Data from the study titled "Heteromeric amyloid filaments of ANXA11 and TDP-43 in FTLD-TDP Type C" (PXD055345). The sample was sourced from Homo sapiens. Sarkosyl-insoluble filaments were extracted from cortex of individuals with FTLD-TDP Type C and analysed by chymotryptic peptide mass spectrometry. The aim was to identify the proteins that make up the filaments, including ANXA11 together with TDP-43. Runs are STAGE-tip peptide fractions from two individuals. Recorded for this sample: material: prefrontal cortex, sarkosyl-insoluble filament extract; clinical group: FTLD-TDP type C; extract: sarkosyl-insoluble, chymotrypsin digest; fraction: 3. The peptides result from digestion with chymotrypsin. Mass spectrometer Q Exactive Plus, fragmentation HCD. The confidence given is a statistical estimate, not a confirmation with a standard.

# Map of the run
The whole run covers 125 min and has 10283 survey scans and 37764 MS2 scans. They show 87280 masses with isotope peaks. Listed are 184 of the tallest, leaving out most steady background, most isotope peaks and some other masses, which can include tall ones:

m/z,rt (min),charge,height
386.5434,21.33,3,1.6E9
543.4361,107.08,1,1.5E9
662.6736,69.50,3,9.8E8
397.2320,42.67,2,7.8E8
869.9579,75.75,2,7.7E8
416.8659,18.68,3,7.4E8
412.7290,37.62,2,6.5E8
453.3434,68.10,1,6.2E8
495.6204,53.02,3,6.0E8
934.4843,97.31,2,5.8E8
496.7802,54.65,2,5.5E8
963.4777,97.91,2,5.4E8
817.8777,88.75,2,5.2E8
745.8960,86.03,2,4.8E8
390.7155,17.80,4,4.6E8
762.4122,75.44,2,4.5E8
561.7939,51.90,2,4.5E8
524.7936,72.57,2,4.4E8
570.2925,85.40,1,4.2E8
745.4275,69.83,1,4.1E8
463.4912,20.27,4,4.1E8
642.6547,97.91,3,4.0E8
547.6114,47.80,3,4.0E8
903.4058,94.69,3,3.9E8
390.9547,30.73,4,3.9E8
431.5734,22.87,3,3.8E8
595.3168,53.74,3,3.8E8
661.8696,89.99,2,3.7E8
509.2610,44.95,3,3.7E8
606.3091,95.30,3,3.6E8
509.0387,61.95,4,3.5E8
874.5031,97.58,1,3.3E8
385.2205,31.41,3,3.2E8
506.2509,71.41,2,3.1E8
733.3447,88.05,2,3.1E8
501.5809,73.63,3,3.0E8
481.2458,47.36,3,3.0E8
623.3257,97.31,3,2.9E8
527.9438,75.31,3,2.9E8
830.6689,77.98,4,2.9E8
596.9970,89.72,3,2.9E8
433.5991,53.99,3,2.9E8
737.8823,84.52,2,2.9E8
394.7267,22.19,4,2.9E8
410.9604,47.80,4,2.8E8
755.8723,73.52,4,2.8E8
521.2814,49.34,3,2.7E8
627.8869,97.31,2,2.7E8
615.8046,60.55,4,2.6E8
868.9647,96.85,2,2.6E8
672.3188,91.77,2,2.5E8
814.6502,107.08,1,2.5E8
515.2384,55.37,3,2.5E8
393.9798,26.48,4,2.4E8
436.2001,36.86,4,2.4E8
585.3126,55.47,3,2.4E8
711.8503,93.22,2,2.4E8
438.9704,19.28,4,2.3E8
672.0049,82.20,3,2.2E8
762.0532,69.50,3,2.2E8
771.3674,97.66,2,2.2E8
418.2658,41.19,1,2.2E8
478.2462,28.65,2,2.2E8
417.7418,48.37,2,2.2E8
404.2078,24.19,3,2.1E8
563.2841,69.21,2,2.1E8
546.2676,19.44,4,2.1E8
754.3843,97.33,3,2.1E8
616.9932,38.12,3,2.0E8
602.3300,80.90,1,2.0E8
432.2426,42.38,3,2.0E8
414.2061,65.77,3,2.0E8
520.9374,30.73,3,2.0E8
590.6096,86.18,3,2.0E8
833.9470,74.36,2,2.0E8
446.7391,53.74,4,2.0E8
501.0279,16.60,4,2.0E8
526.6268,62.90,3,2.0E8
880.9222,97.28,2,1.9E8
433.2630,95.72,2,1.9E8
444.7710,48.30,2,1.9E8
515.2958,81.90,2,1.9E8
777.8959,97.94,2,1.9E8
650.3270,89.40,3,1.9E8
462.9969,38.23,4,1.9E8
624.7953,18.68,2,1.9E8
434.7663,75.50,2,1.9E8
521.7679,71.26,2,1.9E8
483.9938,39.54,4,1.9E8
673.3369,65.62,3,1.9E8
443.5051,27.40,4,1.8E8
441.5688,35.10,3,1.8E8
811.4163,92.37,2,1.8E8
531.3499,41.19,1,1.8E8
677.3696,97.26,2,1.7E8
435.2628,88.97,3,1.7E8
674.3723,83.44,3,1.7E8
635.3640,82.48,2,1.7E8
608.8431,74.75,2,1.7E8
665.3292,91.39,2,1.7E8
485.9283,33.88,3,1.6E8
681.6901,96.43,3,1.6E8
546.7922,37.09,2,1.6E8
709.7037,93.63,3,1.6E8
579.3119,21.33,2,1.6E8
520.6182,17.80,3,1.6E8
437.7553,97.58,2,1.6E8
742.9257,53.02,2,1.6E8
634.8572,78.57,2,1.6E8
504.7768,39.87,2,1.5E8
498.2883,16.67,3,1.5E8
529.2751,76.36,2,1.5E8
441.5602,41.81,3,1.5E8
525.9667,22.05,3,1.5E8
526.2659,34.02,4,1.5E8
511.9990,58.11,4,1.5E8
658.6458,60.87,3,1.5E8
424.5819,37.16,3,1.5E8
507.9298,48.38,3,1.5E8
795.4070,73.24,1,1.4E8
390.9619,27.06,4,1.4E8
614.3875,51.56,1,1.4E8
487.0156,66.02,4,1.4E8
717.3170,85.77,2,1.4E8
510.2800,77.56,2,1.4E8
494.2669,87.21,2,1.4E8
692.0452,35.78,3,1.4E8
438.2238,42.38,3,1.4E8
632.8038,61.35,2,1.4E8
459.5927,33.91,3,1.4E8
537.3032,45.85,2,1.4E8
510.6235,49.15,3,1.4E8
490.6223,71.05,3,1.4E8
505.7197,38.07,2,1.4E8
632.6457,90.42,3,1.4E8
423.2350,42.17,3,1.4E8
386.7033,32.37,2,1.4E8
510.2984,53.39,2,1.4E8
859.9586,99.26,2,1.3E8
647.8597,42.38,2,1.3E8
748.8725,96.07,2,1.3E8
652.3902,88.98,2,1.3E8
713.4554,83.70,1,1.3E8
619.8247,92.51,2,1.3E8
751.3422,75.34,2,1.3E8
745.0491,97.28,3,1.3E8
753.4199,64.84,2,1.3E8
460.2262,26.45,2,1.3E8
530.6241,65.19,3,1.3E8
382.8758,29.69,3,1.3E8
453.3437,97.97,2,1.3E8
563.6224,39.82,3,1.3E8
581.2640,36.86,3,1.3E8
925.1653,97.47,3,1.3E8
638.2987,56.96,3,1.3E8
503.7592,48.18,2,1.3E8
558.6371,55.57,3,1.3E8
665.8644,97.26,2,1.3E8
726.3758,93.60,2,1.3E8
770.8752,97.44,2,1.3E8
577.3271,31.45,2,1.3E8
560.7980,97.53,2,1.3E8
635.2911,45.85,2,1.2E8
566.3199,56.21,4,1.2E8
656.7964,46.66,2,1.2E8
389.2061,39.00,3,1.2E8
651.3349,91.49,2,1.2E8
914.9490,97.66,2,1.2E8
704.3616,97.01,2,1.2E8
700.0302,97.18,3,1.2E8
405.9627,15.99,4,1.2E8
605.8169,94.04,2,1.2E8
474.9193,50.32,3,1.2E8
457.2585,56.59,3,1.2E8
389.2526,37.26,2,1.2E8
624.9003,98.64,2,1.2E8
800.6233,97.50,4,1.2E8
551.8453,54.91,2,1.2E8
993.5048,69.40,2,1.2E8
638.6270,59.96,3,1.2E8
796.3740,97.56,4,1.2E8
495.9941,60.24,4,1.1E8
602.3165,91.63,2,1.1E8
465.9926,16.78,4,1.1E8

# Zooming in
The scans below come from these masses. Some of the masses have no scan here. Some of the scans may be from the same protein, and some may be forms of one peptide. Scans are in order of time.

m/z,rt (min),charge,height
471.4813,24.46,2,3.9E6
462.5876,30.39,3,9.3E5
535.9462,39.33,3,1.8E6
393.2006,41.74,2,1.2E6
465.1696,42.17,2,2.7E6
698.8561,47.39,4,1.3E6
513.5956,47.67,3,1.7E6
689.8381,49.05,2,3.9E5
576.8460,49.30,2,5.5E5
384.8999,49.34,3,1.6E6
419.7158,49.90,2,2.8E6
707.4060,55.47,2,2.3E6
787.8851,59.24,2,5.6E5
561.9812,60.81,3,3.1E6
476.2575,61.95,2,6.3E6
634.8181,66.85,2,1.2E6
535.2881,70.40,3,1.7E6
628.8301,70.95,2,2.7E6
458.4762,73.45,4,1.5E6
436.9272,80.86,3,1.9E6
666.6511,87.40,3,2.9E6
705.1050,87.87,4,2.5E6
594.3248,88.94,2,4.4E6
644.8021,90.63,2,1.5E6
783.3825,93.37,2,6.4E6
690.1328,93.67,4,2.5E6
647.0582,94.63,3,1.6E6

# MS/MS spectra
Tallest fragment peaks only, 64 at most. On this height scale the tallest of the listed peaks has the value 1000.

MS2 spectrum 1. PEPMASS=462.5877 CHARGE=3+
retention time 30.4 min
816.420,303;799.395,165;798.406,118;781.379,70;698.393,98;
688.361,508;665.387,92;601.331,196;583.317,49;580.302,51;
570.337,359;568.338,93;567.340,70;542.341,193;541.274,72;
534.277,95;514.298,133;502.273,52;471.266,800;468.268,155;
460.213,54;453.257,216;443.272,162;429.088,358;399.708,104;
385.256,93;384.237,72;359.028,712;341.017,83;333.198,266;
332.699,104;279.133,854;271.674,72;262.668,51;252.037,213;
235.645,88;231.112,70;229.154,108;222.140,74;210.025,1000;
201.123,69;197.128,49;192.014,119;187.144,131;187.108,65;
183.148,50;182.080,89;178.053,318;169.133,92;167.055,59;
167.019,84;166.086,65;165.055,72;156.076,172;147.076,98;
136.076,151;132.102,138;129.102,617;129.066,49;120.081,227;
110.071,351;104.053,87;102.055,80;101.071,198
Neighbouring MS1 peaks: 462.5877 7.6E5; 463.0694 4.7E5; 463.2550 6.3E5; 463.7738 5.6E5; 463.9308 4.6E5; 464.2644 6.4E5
Interpretation: RLNSVQSSERPL (prob. 0.99)
Protein: Fatty acid synthase (FASN, P49327)
Marked peaks: imm. Q at 101.071 | imm. E at 102.055 | y1 at 132.102 | y2 at 229.154 | b3 at 384.237 | y3 at 385.256 | y7-H2O++ at 399.708 | a4 at 443.272 | b4-H2O at 453.257 | int. SSER at 460.213 | b4 at 471.266 | y4 at 514.298 | a5 at 542.341 | b5 at 570.337 | y5-H2O at 583.317 | y5 at 601.331 | y6 at 688.361 | b6 at 698.393 | y7-H2O at 798.406 | y7-NH3 at 799.395 | y7 at 816.420

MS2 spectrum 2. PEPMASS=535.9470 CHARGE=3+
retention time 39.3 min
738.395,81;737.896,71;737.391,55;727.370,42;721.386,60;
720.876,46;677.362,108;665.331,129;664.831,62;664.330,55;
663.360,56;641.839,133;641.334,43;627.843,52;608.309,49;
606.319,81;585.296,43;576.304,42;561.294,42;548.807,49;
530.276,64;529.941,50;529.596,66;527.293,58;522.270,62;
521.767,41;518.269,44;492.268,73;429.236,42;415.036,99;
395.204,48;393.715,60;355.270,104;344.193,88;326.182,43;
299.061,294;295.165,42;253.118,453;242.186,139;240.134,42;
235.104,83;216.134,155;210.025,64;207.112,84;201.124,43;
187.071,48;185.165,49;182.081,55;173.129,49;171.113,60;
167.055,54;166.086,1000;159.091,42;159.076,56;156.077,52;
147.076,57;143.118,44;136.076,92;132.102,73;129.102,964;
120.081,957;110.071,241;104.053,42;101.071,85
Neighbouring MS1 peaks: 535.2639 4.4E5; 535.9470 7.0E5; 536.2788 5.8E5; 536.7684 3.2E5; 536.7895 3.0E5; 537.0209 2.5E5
Interpretation: SKQGPTQKQIDAASF (prob. 0.99)
Protein: Saccharopine dehydrogenase-like oxidoreductase (SCCPDH, Q8NBX0)
Marked peaks: imm. Q at 101.071 | imm. F at 120.081 | int. AS at 159.076 | y1 at 166.086 | int. DA at 187.071 | b2 at 216.134 | y2-H2O at 235.104 | y2 at 253.118 | b3-H2O at 326.182 | b3 at 344.193 | b9++ at 492.268 | prec-H2O+++ at 529.941 | prec-NH3+++ at 530.276 | b10++ at 548.807 | b11++ at 606.319 | b12++ at 641.839 | b13++ at 677.362 | b14++ at 720.876 | b7 at 727.370

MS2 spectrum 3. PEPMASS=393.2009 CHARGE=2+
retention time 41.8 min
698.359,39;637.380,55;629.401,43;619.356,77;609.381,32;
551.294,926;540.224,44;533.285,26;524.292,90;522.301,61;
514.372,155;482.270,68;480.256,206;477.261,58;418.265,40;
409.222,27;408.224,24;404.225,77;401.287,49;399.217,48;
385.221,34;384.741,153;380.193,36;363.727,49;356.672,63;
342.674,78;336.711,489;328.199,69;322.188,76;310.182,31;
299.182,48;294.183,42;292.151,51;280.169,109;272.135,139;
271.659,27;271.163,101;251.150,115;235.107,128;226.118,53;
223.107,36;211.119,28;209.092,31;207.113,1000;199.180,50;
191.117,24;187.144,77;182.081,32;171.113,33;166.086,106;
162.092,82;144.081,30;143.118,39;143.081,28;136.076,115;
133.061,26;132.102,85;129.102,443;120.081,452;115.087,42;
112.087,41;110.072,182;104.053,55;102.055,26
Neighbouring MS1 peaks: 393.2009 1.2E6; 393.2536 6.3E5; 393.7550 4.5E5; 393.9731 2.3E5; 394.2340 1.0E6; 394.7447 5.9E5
Interpretation: SFAARSF (prob. 0.99)
Protein: Fatty acid synthase (FASN, P49327)
Marked peaks: imm. R-NH3 at 112.087 | int. AA-CO at 115.087 | imm. F at 120.081 | int. AA at 143.081 | y1 at 166.086 | a2 at 207.113 | b2 at 235.107 | int. AAR at 299.182 | y3 at 409.222 | y4 at 480.256 | b5 at 533.285 | y5 at 551.294 | y6 at 698.359

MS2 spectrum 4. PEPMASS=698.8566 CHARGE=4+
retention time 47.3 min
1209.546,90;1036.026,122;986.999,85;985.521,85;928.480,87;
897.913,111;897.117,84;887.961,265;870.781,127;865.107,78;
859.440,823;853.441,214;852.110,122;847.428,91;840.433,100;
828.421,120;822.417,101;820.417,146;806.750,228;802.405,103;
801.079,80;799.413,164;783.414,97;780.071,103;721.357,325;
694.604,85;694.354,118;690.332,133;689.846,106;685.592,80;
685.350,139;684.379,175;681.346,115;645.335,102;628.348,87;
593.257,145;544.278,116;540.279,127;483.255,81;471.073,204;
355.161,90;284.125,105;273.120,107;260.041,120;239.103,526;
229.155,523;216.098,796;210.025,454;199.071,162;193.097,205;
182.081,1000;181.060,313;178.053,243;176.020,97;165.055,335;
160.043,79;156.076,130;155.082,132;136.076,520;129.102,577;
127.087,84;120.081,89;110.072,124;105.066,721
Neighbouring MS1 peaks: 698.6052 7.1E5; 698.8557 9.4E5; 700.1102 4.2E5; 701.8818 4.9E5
Interpretation: SQGTGTDKNKPNIKIC[Carbamidomethyl]TQVKGPEAGY at M+1 (prob. 0.90)
Protein: Saccharopine dehydrogenase-like oxidoreductase (SCCPDH, Q8NBX0)
Marked peaks: int. GP-CO at 127.087 | imm. Y at 136.076 | int. GP at 155.082 | y1 at 182.081 | b2-NH3 at 199.071 | b2 at 216.098 | y2 at 239.103 | b3 at 273.120 | int. GPE at 284.125 | int. GPEA at 355.161 | y6 at 593.257 | prec-NH3++++ at 694.354 | prec-NH3++++ iso1 at 694.604 | y7 at 721.357 | b15-NH3++ at 783.414 | y8-H2O at 802.405 | y22+++ at 806.750 | y8 at 820.417 | y23+++ at 840.433 | y24+++ at 859.440 | b25+++ at 870.781 | y16++ at 887.961 | b19++ at 1036.026 | y11 at 1209.546

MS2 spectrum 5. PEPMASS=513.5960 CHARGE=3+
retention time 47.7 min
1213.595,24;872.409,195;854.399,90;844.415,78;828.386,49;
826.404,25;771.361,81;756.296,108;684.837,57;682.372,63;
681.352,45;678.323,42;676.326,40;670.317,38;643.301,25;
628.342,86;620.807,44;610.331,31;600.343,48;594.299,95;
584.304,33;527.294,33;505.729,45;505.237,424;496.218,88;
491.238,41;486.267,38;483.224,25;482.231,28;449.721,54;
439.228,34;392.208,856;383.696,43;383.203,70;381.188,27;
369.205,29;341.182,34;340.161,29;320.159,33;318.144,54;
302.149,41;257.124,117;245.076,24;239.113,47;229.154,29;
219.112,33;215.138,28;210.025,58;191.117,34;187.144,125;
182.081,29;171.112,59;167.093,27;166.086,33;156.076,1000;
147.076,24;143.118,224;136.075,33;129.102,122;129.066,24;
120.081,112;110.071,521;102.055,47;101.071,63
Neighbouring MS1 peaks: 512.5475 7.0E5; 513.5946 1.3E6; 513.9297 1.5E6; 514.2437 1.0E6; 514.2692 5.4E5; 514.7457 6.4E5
Interpretation: GLQC[Carbamidomethyl]TRAAPLDSIH (prob. 0.85)
Protein: Fatty acid synthase (FASN, P49327)
Marked peaks: imm. Q at 101.071 | imm. H at 110.071 | a2 at 143.118 | y1 at 156.076 | b2 at 171.112 | y6++ at 341.182 | y5 at 584.304 | y11++ at 620.807 | y12-NH3++ at 676.326 | y6 at 681.352 | y12++ at 684.837

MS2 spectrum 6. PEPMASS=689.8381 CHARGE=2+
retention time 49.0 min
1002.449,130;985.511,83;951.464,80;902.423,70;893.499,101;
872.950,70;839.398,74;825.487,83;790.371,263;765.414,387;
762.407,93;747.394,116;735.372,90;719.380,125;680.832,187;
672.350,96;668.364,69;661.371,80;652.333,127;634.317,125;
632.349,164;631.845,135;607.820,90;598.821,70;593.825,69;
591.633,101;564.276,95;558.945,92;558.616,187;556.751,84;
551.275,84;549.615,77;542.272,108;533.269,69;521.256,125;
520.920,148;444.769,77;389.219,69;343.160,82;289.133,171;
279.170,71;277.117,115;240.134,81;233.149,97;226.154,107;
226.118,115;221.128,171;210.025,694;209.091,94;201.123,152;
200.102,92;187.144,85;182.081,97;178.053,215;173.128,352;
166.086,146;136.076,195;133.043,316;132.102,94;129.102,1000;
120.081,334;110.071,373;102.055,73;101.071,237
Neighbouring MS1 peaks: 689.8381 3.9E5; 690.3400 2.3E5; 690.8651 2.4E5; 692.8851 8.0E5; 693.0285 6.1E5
Interpretation: [Gln->pyro-Glu]-QDVC[Carbamidomethyl]KPKYSGTL (prob. 0.90)
Protein: Fatty acid synthase (FASN, P49327)
Marked peaks: imm. Q at 101.071 | y1 at 132.102 | imm. C(cam) at 133.043 | imm. Y at 136.076 | y2 at 233.149 | y11++ at 634.317 | y6 at 668.364 | prec-H2O++ at 680.832 | y7-H2O at 747.394 | y7 at 765.414 | b7 at 839.398 | y8 at 893.499

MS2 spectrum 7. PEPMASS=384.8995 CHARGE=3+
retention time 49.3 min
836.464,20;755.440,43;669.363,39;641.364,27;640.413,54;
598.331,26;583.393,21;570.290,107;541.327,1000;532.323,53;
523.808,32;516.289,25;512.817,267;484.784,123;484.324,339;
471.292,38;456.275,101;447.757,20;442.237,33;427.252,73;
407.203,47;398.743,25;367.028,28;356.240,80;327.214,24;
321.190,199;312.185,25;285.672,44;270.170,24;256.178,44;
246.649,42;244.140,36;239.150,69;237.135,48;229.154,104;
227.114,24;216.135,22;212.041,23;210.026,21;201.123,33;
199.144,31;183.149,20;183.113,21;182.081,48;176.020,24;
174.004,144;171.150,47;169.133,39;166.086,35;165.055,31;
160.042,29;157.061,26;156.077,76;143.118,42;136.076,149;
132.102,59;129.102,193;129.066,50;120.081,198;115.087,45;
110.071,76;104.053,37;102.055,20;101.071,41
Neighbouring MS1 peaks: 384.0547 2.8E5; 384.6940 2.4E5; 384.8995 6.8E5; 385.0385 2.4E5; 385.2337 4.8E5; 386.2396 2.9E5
Interpretation: AGIRDGVVRPL (prob. 0.99)
Protein: Fatty acid synthase (FASN, P49327)
Marked peaks: a2 at 101.071 | b2 at 129.066 | y1 at 132.102 | int. VV-CO at 171.150 | int. VV at 199.144 | y2 at 229.154 | int. VR at 256.178 | int. GIR at 327.214 | int. GIRD at 442.237 | y8-NH3++ at 447.757 | y8++ at 456.275 | y4 at 484.324 | y9++ at 512.817 | y10-H2O++ at 532.323 | y10++ at 541.327 | y5 at 583.393 | y6 at 640.413 | b7 at 669.363 | y7 at 755.440

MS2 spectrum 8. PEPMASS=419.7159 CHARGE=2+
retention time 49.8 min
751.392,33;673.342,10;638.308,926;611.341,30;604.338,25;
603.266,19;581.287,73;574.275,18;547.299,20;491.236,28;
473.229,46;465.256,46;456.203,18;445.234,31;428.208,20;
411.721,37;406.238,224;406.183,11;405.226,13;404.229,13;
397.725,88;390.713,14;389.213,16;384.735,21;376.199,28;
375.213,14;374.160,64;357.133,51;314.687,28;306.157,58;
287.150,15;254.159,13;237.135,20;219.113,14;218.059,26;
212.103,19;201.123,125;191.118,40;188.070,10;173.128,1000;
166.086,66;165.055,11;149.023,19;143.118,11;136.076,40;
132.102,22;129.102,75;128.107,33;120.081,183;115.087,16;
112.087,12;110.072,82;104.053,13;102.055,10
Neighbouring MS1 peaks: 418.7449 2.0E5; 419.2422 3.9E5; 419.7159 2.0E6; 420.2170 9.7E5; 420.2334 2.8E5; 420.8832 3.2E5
Interpretation: SLGC[Carbamidomethyl]RVF (prob. 0.95)
Protein: Fatty acid synthase (FASN, P49327)
Marked peaks: imm. R-NH3 at 112.087 | imm. F at 120.081 | y1 at 166.086 | a2 at 173.128 | b2 at 201.123 | int. GC[Carbamidomethyl] at 218.059 | int. GC[Carbamidomethyl]R at 374.160 | y6++ at 376.199 | y3-NH3 at 404.229 | int. GC[Carbamidomethyl]RV at 473.229 | b5 at 574.275 | y4 at 581.287 | y5 at 638.308 | b6 at 673.342 | y6 at 751.392

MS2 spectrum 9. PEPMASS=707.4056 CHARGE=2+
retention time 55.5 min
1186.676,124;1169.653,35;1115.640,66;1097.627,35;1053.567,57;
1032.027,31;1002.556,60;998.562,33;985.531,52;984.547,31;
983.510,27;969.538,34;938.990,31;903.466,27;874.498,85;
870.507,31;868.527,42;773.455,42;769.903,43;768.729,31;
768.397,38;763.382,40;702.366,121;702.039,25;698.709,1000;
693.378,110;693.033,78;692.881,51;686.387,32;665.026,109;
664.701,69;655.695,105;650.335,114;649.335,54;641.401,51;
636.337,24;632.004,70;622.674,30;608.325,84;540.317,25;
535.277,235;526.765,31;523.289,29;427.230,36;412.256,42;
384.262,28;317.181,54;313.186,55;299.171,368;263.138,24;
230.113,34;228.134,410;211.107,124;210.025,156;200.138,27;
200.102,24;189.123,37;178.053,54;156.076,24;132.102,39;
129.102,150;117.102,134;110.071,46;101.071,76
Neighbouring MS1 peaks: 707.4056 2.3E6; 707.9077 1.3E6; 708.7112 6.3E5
Interpretation: VQALQTKVTQQGL (prob. 0.99)
Protein: Fatty acid synthase (FASN, P49327)
Marked peaks: imm. Q at 101.071 | y1 at 132.102 | y2 at 189.123 | a2 at 200.138 | b2-NH3 at 211.107 | b2 at 228.134 | b3 at 299.171 | int. QAL at 313.186 | y3 at 317.181 | a4 at 384.262 | b4 at 412.256 | y4-H2O at 427.230 | b5-NH3 at 523.289 | b5 at 540.317 | y7 at 773.455 | b8 at 868.527 | y8 at 874.498 | y9-H2O at 984.547 | y9-NH3 at 985.531 | y9 at 1002.556 | b10 at 1097.627 | y10 at 1115.640 | y11-NH3 at 1169.653 | y11 at 1186.676

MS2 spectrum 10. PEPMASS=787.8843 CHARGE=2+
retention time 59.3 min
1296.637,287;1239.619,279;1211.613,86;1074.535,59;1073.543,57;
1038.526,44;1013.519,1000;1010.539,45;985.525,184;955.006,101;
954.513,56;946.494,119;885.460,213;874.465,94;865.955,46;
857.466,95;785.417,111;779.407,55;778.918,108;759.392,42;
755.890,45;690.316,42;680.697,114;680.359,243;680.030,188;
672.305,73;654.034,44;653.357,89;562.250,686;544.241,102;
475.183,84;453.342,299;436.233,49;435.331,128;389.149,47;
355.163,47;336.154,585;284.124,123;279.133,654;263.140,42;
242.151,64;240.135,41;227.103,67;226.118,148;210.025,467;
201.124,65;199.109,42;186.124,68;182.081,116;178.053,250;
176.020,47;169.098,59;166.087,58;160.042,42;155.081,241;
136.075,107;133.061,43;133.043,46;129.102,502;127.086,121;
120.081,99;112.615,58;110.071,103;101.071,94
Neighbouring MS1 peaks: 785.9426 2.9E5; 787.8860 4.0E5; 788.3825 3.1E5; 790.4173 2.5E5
Interpretation: IDC[Carbamidomethyl]IRQVQPEGPY (prob. 0.99)
Protein: Fatty acid synthase (FASN, P49327)
Marked peaks: imm. Q at 101.071 | int. GP-CO at 127.086 | imm. C(cam) at 133.043 | imm. Y at 136.075 | int. GP at 155.081 | y1 at 182.081 | int. PE-CO at 199.109 | a2 at 201.124 | int. QP at 226.118 | int. PE at 227.103 | y2 at 279.133 | int. PEG at 284.124 | y3 at 336.154 | int. QPE at 355.163 | b3 at 389.149 | y5-H2O at 544.241 | y5 at 562.250 | a7 at 857.466 | b7 at 885.460 | a8 at 985.525 | b8 at 1013.519 | y9 at 1073.543 | a10 at 1211.613 | b10 at 1239.619 | b11 at 1296.637

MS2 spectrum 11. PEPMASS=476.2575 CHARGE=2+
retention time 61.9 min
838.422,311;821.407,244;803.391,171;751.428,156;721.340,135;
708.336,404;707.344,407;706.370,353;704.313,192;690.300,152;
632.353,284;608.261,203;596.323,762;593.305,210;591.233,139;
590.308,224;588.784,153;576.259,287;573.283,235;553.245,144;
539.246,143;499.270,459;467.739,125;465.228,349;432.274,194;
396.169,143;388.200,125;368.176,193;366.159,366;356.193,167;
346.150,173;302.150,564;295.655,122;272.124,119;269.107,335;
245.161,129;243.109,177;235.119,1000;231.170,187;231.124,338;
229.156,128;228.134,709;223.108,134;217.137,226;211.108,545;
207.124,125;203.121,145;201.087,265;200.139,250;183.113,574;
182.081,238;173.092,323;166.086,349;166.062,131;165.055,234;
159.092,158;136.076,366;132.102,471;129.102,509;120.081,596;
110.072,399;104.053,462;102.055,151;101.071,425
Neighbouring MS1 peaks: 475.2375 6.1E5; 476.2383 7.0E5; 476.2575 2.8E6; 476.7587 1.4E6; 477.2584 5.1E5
Interpretation: LNQPHMVL (prob. 0.99)
Protein: Fatty acid synthase (FASN, P49327)
Marked peaks: imm. Q at 101.071 | imm. M at 104.053 | imm. H at 110.072 | y1 at 132.102 | a2 at 200.139 | b2-NH3 at 211.108 | b2 at 228.134 | y2 at 231.170 | b5++ at 295.655 | b3 at 356.193 | int. PHM at 366.159 | int. HMV at 368.176 | int. PHMV at 465.228 | prec-NH3++ at 467.739 | y4 at 499.270 | b5-NH3 at 573.283 | b5 at 590.308 | y5 at 596.323 | b6-NH3 at 704.313 | b6 at 721.340 | b7-NH3 at 803.391 | y7 at 838.422

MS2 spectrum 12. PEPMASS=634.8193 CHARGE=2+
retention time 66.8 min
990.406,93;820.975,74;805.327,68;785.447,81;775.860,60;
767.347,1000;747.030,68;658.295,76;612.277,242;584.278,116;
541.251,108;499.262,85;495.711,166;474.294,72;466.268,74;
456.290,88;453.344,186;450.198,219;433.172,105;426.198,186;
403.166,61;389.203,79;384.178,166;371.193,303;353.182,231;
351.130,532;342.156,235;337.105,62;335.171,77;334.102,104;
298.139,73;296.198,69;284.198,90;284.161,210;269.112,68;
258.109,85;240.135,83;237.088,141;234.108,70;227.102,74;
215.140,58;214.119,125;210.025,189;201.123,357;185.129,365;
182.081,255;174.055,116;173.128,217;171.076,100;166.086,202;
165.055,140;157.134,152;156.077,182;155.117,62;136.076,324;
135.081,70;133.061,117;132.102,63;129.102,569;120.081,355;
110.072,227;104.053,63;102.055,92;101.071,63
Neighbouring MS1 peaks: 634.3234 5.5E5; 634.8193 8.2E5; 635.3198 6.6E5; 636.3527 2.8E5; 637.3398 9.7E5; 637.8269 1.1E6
Interpretation: LSTSIPEAQWH (prob. 0.99)
Protein: Fatty acid synthase (FASN, P49327)
Marked peaks: imm. Q at 101.071 | imm. E at 102.055 | imm. H at 110.072 | y1 at 156.077 | a2 at 173.128 | b2 at 201.123 | b3-H2O at 284.161 | int. PEA at 298.139 | y2 at 342.156 | b4-H2O at 371.193 | y6++ at 384.178 | b4 at 389.203 | int. PEAQ at 426.198 | y4 at 541.251 | int. PEAQW at 612.277 | y6 at 767.347

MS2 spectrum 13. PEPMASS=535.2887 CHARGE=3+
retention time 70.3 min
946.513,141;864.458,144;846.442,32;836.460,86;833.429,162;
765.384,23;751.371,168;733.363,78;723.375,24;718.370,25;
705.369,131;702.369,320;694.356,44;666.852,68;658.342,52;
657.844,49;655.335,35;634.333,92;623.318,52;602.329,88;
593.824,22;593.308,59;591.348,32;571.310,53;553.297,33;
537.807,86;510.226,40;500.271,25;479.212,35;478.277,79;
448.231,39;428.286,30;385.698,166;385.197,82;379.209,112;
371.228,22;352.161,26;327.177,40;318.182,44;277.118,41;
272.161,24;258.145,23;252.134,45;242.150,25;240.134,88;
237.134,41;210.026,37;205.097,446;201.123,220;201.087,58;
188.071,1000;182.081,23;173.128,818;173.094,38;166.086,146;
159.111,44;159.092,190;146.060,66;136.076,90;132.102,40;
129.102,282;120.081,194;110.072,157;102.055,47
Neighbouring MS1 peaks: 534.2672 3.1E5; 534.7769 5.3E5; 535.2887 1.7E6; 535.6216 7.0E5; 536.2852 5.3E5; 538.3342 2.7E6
Interpretation: SLAEEKLQASVRC[Carbamidomethyl]L (prob. 0.99)
Protein: Fatty acid synthase (FASN, P49327)
Marked peaks: imm. E at 102.055 | y1 at 132.102 | a2 at 173.128 | b2 at 201.123 | int. ASV-H2O at 240.134 | int. ASV at 258.145 | b3 at 272.161 | int. EKL at 371.228 | y3 at 448.231 | int. EEKL at 500.271 | y9++ at 537.807 | y10++ at 602.329 | y5 at 634.333 | y11-H2O++ at 657.844 | b6 at 658.342 | y11++ at 666.852 | y12++ at 702.369 | y6 at 705.369 | y7 at 833.429 | y8 at 946.513

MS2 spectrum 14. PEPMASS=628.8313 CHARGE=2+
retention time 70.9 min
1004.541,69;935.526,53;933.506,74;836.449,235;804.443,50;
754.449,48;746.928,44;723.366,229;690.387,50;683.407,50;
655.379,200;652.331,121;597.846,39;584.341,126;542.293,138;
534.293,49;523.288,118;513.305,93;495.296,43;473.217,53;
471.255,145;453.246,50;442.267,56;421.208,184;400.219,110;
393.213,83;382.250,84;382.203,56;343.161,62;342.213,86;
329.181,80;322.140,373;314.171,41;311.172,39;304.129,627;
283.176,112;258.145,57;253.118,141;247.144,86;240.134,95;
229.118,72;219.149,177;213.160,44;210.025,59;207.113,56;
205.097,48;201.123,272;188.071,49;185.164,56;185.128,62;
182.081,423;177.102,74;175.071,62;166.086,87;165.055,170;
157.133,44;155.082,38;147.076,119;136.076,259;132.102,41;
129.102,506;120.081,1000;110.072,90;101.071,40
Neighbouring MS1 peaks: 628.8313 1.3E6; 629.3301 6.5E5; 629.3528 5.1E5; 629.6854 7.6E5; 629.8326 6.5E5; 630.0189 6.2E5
Interpretation: SSFVLAEKAAAY (prob. 0.99)
Protein: Fatty acid synthase (FASN, P49327)
Marked peaks: imm. F at 120.081 | imm. Y at 136.076 | a2 at 147.076 | int. LA-CO at 157.133 | b2 at 175.071 | y1 at 182.081 | int. LA at 185.128 | int. VL-CO at 185.164 | int. VL at 213.160 | int. FV-CO at 219.149 | int. EK-H2O at 240.134 | int. FV at 247.144 | y2 at 253.118 | int. EK at 258.145 | b3-H2O at 304.129 | int. AEK-H2O at 311.172 | int. LAE at 314.171 | b3 at 322.140 | int. AEK at 329.181 | int. KAAA at 342.213 | a4 at 393.213 | int. AEKA at 400.219 | b4 at 421.208 | int. LAEK at 442.267 | y5 at 523.288 | b5 at 534.293 | y6 at 652.331 | y7 at 723.366 | y8 at 836.449 | b9 at 933.506 | y9 at 935.526 | b10 at 1004.541

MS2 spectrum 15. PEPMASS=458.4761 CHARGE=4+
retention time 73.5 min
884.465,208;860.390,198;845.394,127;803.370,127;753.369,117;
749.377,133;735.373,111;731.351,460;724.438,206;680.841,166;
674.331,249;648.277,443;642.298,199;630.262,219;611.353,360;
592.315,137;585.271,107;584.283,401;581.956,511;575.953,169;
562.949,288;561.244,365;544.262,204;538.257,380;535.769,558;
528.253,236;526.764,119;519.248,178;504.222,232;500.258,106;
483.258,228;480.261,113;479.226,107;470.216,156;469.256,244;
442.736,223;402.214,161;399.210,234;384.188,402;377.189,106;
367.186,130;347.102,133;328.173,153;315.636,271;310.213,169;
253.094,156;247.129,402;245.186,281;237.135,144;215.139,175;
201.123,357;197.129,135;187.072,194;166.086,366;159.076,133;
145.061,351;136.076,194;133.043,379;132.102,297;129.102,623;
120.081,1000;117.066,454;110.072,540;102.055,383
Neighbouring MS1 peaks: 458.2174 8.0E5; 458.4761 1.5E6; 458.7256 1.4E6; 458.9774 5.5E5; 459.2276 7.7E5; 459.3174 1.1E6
Interpretation: SGTRMDLGEC[Carbamidomethyl]LKVHDL (prob. 0.99)
Protein: Putative RNA-binding protein Luc7-like 2 (LUC7L2, Q9Y383)
Marked peaks: imm. E at 102.055 | imm. H at 110.072 | a2 at 117.066 | y1 at 132.102 | imm. C(cam) at 133.043 | b2 at 145.061 | y2 at 247.129 | b6-H2O++ at 315.636 | int. GEC[Carbamidomethyl] at 347.102 | y3 at 384.188 | b4 at 402.214 | y7++ at 442.736 | y4 at 483.258 | int. TRMD at 504.222 | y9-H2O++ at 526.764 | y9++ at 535.769 | y14+++ at 562.949 | y15+++ at 581.956 | y10++ at 592.315 | y5 at 611.353 | b6-H2O at 630.262 | b6 at 648.277 | y6 at 724.438 | y7 at 884.465

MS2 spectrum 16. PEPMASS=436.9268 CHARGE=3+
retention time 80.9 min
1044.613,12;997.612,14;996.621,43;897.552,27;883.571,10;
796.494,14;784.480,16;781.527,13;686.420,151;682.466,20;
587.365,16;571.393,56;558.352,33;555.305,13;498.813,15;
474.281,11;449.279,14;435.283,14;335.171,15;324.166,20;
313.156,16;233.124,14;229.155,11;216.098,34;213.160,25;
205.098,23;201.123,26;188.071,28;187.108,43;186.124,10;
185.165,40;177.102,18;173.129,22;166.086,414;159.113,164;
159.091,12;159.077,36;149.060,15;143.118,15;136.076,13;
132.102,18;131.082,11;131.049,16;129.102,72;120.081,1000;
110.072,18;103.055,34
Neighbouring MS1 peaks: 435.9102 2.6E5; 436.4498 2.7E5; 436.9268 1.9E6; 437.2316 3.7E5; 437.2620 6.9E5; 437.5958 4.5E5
Interpretation: VKKNVLVTGGFF (prob. 0.90)
Protein: FUN14 domain-containing protein 2 (FUNDC2, Q9BWH2)
Marked peaks: imm. F at 120.081 | int. TG-CO at 131.082 | int. TG at 159.077 | y1 at 166.086 | int. VT-CO at 173.129 | int. GF-CO at 177.102 | int. VL-CO at 185.165 | int. VT at 201.123 | int. GF at 205.098 | int. VL at 213.160 | int. TGG at 216.098 | y2 at 313.156 | b10++ at 498.813 | b6 at 682.466 | b7 at 781.527 | b10 at 996.621

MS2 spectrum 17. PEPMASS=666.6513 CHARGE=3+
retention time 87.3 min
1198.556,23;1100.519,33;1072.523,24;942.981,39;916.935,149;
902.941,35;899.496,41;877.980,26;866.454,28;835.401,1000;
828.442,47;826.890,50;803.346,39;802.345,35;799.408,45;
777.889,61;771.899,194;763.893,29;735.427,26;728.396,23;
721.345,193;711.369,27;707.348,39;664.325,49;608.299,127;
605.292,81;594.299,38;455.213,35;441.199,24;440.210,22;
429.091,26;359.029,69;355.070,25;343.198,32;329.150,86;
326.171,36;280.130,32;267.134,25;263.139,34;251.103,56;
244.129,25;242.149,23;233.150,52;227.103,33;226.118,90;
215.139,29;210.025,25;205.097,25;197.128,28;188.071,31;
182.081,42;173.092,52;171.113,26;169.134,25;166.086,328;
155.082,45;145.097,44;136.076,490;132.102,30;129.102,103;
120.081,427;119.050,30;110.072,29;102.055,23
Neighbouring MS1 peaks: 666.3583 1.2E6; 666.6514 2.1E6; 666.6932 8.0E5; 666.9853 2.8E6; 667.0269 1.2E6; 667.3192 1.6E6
Interpretation: NLDRVTREAC[Carbamidomethyl]PELDYF (prob. 0.90)
Protein: Fatty acid synthase (FASN, P49327)
Marked peaks: imm. E at 102.055 | imm. F at 120.081 | imm. Y at 136.076 | y1 at 166.086 | int. PE at 227.103 | y2 at 329.150 | int. PELD at 455.213 | b10++ at 608.299 | b12++ at 721.345 | b13++ at 777.889 | b14-NH3++ at 826.890 | b14++ at 835.401 | b15++ at 916.935 | b10-NH3 at 1198.556

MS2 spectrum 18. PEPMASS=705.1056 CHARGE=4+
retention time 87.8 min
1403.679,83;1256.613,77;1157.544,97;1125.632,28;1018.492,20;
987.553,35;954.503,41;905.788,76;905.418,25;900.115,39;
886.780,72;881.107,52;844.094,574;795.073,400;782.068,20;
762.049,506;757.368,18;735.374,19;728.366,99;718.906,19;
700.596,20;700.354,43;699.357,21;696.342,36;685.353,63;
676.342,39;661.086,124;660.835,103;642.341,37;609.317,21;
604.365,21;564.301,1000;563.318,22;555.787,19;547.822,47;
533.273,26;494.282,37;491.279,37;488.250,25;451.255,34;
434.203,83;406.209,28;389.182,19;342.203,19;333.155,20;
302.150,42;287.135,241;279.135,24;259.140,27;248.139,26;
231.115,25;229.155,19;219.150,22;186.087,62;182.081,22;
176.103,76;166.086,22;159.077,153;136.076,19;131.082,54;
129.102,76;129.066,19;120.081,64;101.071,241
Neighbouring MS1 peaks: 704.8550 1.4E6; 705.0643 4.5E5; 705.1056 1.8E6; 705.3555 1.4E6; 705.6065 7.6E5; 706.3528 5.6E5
Interpretation: TGQFVTEEVAREQVDPERSSRLPW at M+1 (prob. 0.99)
Protein: Saccharopine dehydrogenase-like oxidoreductase (SCCPDH, Q8NBX0)
Marked peaks: imm. Q at 101.071 | imm. F at 120.081 | a2 at 131.082 | b2 at 159.077 | int. GQ at 186.087 | a3 at 259.140 | b3 at 287.135 | y2 at 302.150 | int. GQF at 333.155 | a4 at 406.209 | b4 at 434.203 | y7++ at 451.255 | b5 at 533.273 | y9-NH3++ at 555.787 | y9++ at 564.301 | y15+++ at 609.317 | y16+++ at 642.341 | y17+++ at 685.353 | prec-H2O++++ at 700.354 | prec-NH3++++ at 700.596 | y18+++ at 728.366 | y12++ at 735.374 | y19+++ at 762.049 | y20+++ at 795.073 | y21+++ at 844.094 | y22+++ at 886.780 | y23+++ at 905.788

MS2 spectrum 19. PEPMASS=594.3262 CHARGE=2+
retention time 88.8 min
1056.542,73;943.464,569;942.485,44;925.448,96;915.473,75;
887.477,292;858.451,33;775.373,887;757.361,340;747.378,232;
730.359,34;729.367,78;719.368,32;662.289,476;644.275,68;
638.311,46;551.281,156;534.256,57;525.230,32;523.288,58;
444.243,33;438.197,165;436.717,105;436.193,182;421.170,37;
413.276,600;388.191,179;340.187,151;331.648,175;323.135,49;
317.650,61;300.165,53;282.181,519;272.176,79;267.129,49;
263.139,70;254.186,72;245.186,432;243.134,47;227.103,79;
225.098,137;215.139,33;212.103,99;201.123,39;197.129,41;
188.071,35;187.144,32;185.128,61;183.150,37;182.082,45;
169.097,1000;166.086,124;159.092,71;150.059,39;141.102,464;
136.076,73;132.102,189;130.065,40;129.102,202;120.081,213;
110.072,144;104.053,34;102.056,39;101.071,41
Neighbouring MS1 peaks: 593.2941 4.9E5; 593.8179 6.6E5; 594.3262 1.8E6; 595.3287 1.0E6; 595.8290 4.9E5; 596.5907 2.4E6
Interpretation: HSPNPEIPALL (prob. 0.99)
Protein: Fatty acid synthase (FASN, P49327)
Marked peaks: imm. E at 102.056 | imm. H at 110.072 | y1 at 132.102 | int. PA-CO at 141.102 | int. PA at 169.097 | int. AL at 185.128 | int. PN at 212.103 | int. EI-CO at 215.139 | b2 at 225.098 | int. PE at 227.103 | int. EI at 243.134 | y2 at 245.186 | b5++ at 267.129 | int. IPA at 282.181 | b6-NH3++ at 323.135 | b6++ at 331.648 | int. PEI at 340.187 | b7++ at 388.191 | y4 at 413.276 | b4 at 436.193 | b8++ at 436.717 | int. PNPE at 438.197 | int. PNPEI at 551.281 | b6-H2O at 644.275 | b6 at 662.289 | a7 at 747.378 | b7-H2O at 757.361 | b7 at 775.373 | a9 at 915.473 | b9-H2O at 925.448 | b9 at 943.464 | b10 at 1056.542

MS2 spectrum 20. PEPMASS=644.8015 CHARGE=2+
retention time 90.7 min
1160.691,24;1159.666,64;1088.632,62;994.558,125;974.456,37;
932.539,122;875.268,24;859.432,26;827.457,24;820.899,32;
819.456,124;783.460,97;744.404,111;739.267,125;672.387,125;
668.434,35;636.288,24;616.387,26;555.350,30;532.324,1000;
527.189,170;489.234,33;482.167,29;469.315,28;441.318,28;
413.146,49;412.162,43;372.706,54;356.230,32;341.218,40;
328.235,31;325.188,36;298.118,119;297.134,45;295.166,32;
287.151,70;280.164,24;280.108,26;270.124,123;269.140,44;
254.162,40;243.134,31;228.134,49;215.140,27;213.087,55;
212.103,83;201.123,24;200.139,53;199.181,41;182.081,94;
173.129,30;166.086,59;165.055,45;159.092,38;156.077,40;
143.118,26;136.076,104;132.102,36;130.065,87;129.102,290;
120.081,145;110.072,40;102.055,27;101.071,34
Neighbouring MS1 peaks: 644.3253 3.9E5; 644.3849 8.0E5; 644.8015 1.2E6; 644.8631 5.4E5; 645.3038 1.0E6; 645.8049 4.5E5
Interpretation: QWDDPDPRLF (prob. 0.99)
Protein: Fatty acid synthase (FASN, P49327)
Marked peaks: a1 at 101.071 | imm. F at 120.081 | imm. W at 159.092 | y1 at 166.086 | int. DP at 213.087 | int. PR at 254.162 | a2 at 287.151 | b2-H2O at 297.134 | b2-NH3 at 298.118 | y6++ at 372.706 | b3-H2O at 412.162 | b3-NH3 at 413.146 | b4-H2O at 527.189 | y4 at 532.324 | prec-NH3++ at 636.288 | b6-H2O at 739.267 | y6 at 744.404 | y7 at 859.432 | y8 at 974.456

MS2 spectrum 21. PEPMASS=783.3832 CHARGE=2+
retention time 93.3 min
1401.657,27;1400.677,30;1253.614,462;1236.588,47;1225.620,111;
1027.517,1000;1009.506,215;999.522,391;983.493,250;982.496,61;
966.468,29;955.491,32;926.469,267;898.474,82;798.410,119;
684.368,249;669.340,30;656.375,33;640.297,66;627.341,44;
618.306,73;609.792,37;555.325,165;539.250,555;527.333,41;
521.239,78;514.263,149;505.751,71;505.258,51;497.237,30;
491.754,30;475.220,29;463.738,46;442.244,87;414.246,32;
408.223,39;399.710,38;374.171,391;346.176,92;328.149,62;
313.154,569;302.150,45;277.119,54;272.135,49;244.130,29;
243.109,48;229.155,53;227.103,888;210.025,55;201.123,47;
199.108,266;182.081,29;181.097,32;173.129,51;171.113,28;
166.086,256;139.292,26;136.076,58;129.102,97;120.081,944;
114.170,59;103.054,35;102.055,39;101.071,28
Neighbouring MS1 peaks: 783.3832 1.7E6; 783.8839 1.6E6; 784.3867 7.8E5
Interpretation: RDGLLENQTPEFF (prob. 0.99)
Protein: Fatty acid synthase (FASN, P49327)
Marked peaks: imm. Q at 101.071 | imm. E at 102.055 | imm. F at 120.081 | y1 at 166.086 | int. GL at 171.113 | int. TP-H2O at 181.097 | int. TP at 199.108 | int. PE at 227.103 | int. NQ at 243.109 | b2 at 272.135 | int. EF at 277.119 | y2 at 313.154 | int. TPE at 328.149 | int. PEF at 374.171 | b7++ at 399.710 | a4 at 414.246 | b4 at 442.244 | b8++ at 463.738 | int. TPEF at 475.220 | b9-H2O++ at 505.258 | b9-NH3++ at 505.751 | b9++ at 514.263 | y4-H2O at 521.239 | a5 at 527.333 | y4 at 539.250 | b5 at 555.325 | b11-H2O++ at 618.306 | y5 at 640.297 | a6 at 656.375 | b6 at 684.368 | b7 at 798.410 | a8 at 898.474 | b8 at 926.469 | a9 at 999.522 | b9-H2O at 1009.506 | b9 at 1027.517 | a11 at 1225.620 | b11-NH3 at 1236.588 | b11 at 1253.614 | b12 at 1400.677

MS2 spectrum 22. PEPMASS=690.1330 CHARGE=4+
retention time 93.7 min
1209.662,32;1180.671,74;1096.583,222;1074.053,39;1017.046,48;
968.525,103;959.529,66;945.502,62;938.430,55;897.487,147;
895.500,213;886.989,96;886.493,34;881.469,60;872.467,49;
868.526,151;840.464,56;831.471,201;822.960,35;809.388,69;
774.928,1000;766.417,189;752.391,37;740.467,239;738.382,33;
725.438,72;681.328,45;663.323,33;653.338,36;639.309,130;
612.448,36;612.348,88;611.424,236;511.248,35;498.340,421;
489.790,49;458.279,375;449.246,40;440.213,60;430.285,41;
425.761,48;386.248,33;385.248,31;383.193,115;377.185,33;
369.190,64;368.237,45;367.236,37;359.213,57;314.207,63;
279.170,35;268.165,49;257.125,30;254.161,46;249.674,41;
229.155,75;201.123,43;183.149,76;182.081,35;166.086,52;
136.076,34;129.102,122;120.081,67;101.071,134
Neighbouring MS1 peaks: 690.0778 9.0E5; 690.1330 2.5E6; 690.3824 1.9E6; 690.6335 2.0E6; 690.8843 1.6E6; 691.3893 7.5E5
Interpretation: KMVVPGLDGAQIPRDPSQQELPRLL (prob. 0.99)
Protein: Fatty acid synthase (FASN, P49327)
Marked peaks: imm. Q at 101.071 | y4++ at 249.674 | int. PR at 254.161 | int. QQ at 257.125 | int. PGL at 268.165 | b3 at 359.213 | int. VPGL at 367.236 | int. PRD at 369.190 | int. PGLD at 383.193 | y7-H2O++ at 425.761 | a4 at 430.285 | int. PGLDG at 440.213 | b9++ at 449.246 | b4 at 458.279 | y8-H2O++ at 489.790 | y4 at 498.340 | int. PGLDGA at 511.248 | y5 at 611.424 | b6 at 612.348 | int. PRDPSQ at 681.328 | b7 at 725.438 | y6 at 740.467 | y13-NH3++ at 766.417 | y13++ at 774.928 | y14-NH3++ at 822.960 | y14++ at 831.471 | b8 at 840.464 | y7 at 868.526 | b17-H2O++ at 872.467 | b17++ at 881.469 | y15-H2O++ at 886.493 | y15-NH3++ at 886.989 | y15++ at 895.500 | b9 at 897.487 | b18++ at 945.502 | y17++ at 959.529 | b10 at 968.525 | y18++ at 1017.046 | b20++ at 1074.053 | b11 at 1096.583 | y10 at 1180.671 | b12 at 1209.662

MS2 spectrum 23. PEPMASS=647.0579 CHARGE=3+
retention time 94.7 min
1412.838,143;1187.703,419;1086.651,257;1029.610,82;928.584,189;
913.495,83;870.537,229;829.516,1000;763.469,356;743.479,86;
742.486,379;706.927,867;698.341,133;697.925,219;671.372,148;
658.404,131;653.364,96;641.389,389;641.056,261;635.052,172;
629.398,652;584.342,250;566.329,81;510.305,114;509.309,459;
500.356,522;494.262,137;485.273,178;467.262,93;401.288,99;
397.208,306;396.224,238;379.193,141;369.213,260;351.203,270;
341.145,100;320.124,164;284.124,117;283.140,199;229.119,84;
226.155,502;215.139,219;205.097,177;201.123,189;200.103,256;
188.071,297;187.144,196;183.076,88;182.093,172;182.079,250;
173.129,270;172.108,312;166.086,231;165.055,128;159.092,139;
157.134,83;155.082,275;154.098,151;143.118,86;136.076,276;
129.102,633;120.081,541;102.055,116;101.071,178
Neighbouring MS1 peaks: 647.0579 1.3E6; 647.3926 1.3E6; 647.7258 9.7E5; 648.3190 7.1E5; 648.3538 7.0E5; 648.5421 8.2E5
Interpretation: QATILPKTGTVSLEVRLL (prob. 0.99)
Protein: Fatty acid synthase (FASN, P49327)
Marked peaks: a1 at 101.071 | imm. E at 102.055 | a2 at 172.108 | int. TV-CO at 173.129 | b2-H2O at 182.093 | b2-NH3 at 183.076 | int. TI-CO at 187.144 | b2 at 200.103 | int. TV at 201.123 | int. TI at 215.139 | int. PK at 226.155 | int. EV at 229.119 | b3-H2O at 283.140 | b3-NH3 at 284.124 | b4-H2O at 396.224 | b4-NH3 at 397.208 | y3 at 401.288 | int. PKTGT at 485.273 | y4 at 500.356 | b5-H2O at 509.309 | int. PKTGTV at 584.342 | y5 at 629.398 | prec-H2O+++ at 641.056 | prec-NH3+++ at 641.389 | y12++ at 658.404 | y13-H2O++ at 697.925 | y13++ at 706.927 | y6 at 742.486 | y14++ at 763.469 | y7 at 829.516 | y16++ at 870.537 | y8 at 928.584 | y10 at 1086.651 | y11 at 1187.703 | y13 at 1412.838

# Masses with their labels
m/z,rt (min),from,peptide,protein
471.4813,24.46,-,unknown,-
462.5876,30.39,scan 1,RLNSVQSSERPL,FASN
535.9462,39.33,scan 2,SKQGPTQKQIDAASF,SCCPDH
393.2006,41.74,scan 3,SFAARSF,FASN
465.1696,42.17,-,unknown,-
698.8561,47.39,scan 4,SQGTGTDKNKPNIKIC[Carbamidomethyl]TQVKGPEAGY at M+1,SCCPDH
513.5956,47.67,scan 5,GLQC[Carbamidomethyl]TRAAPLDSIH,FASN
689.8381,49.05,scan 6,[Gln->pyro-Glu]-QDVC[Carbamidomethyl]KPKYSGTL,FASN
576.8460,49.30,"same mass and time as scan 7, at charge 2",AGIRDGVVRPL,FASN
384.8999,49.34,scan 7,AGIRDGVVRPL,FASN
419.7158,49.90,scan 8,SLGC[Carbamidomethyl]RVF,FASN
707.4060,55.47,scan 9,VQALQTKVTQQGL,FASN
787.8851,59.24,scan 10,IDC[Carbamidomethyl]IRQVQPEGPY,FASN
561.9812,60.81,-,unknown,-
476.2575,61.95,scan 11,LNQPHMVL,FASN
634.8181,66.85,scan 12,LSTSIPEAQWH,FASN
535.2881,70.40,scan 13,SLAEEKLQASVRC[Carbamidomethyl]L,FASN
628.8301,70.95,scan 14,SSFVLAEKAAAY,FASN
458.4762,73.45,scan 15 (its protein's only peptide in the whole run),SGTRMDLGEC[Carbamidomethyl]LKVHDL,LUC7L2 (rests on one peptide)
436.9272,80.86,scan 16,VKKNVLVTGGFF,FUNDC2
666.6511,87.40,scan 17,NLDRVTREAC[Carbamidomethyl]PELDYF,FASN
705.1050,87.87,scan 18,TGQFVTEEVAREQVDPERSSRLPW at M+1,SCCPDH
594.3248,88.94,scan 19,HSPNPEIPALL,FASN
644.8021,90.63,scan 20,QWDDPDPRLF,FASN
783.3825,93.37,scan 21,RDGLLENQTPEFF,FASN
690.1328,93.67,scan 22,KMVVPGLDGAQIPRDPSQQELPRLL,FASN
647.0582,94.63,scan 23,QATILPKTGTVSLEVRLL,FASN

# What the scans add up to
- Scans 1, 3, 5, 6, 7, 8, 9, 10, 11, 12, 13, 14, 17, 19, 20, 21, 22 and 23: 18 peptides of Fatty acid synthase (FASN, P49327). These scans cover residues 360-370, 713-723, 921-938, 960-969, 1145-1182, 1690-1696, 1747-1760, 1816-1826, 1976-2016, 2099-2118, 2233-2244, 2270-2283, 2290-2302 and 2417-2423 of its 2511 residues.
- Scans 2, 4 and 18: 3 peptides of Saccharopine dehydrogenase-like oxidoreductase (SCCPDH, Q8NBX0). These scans cover residues 19-42, 322-336 and 346-371 of its 429 residues.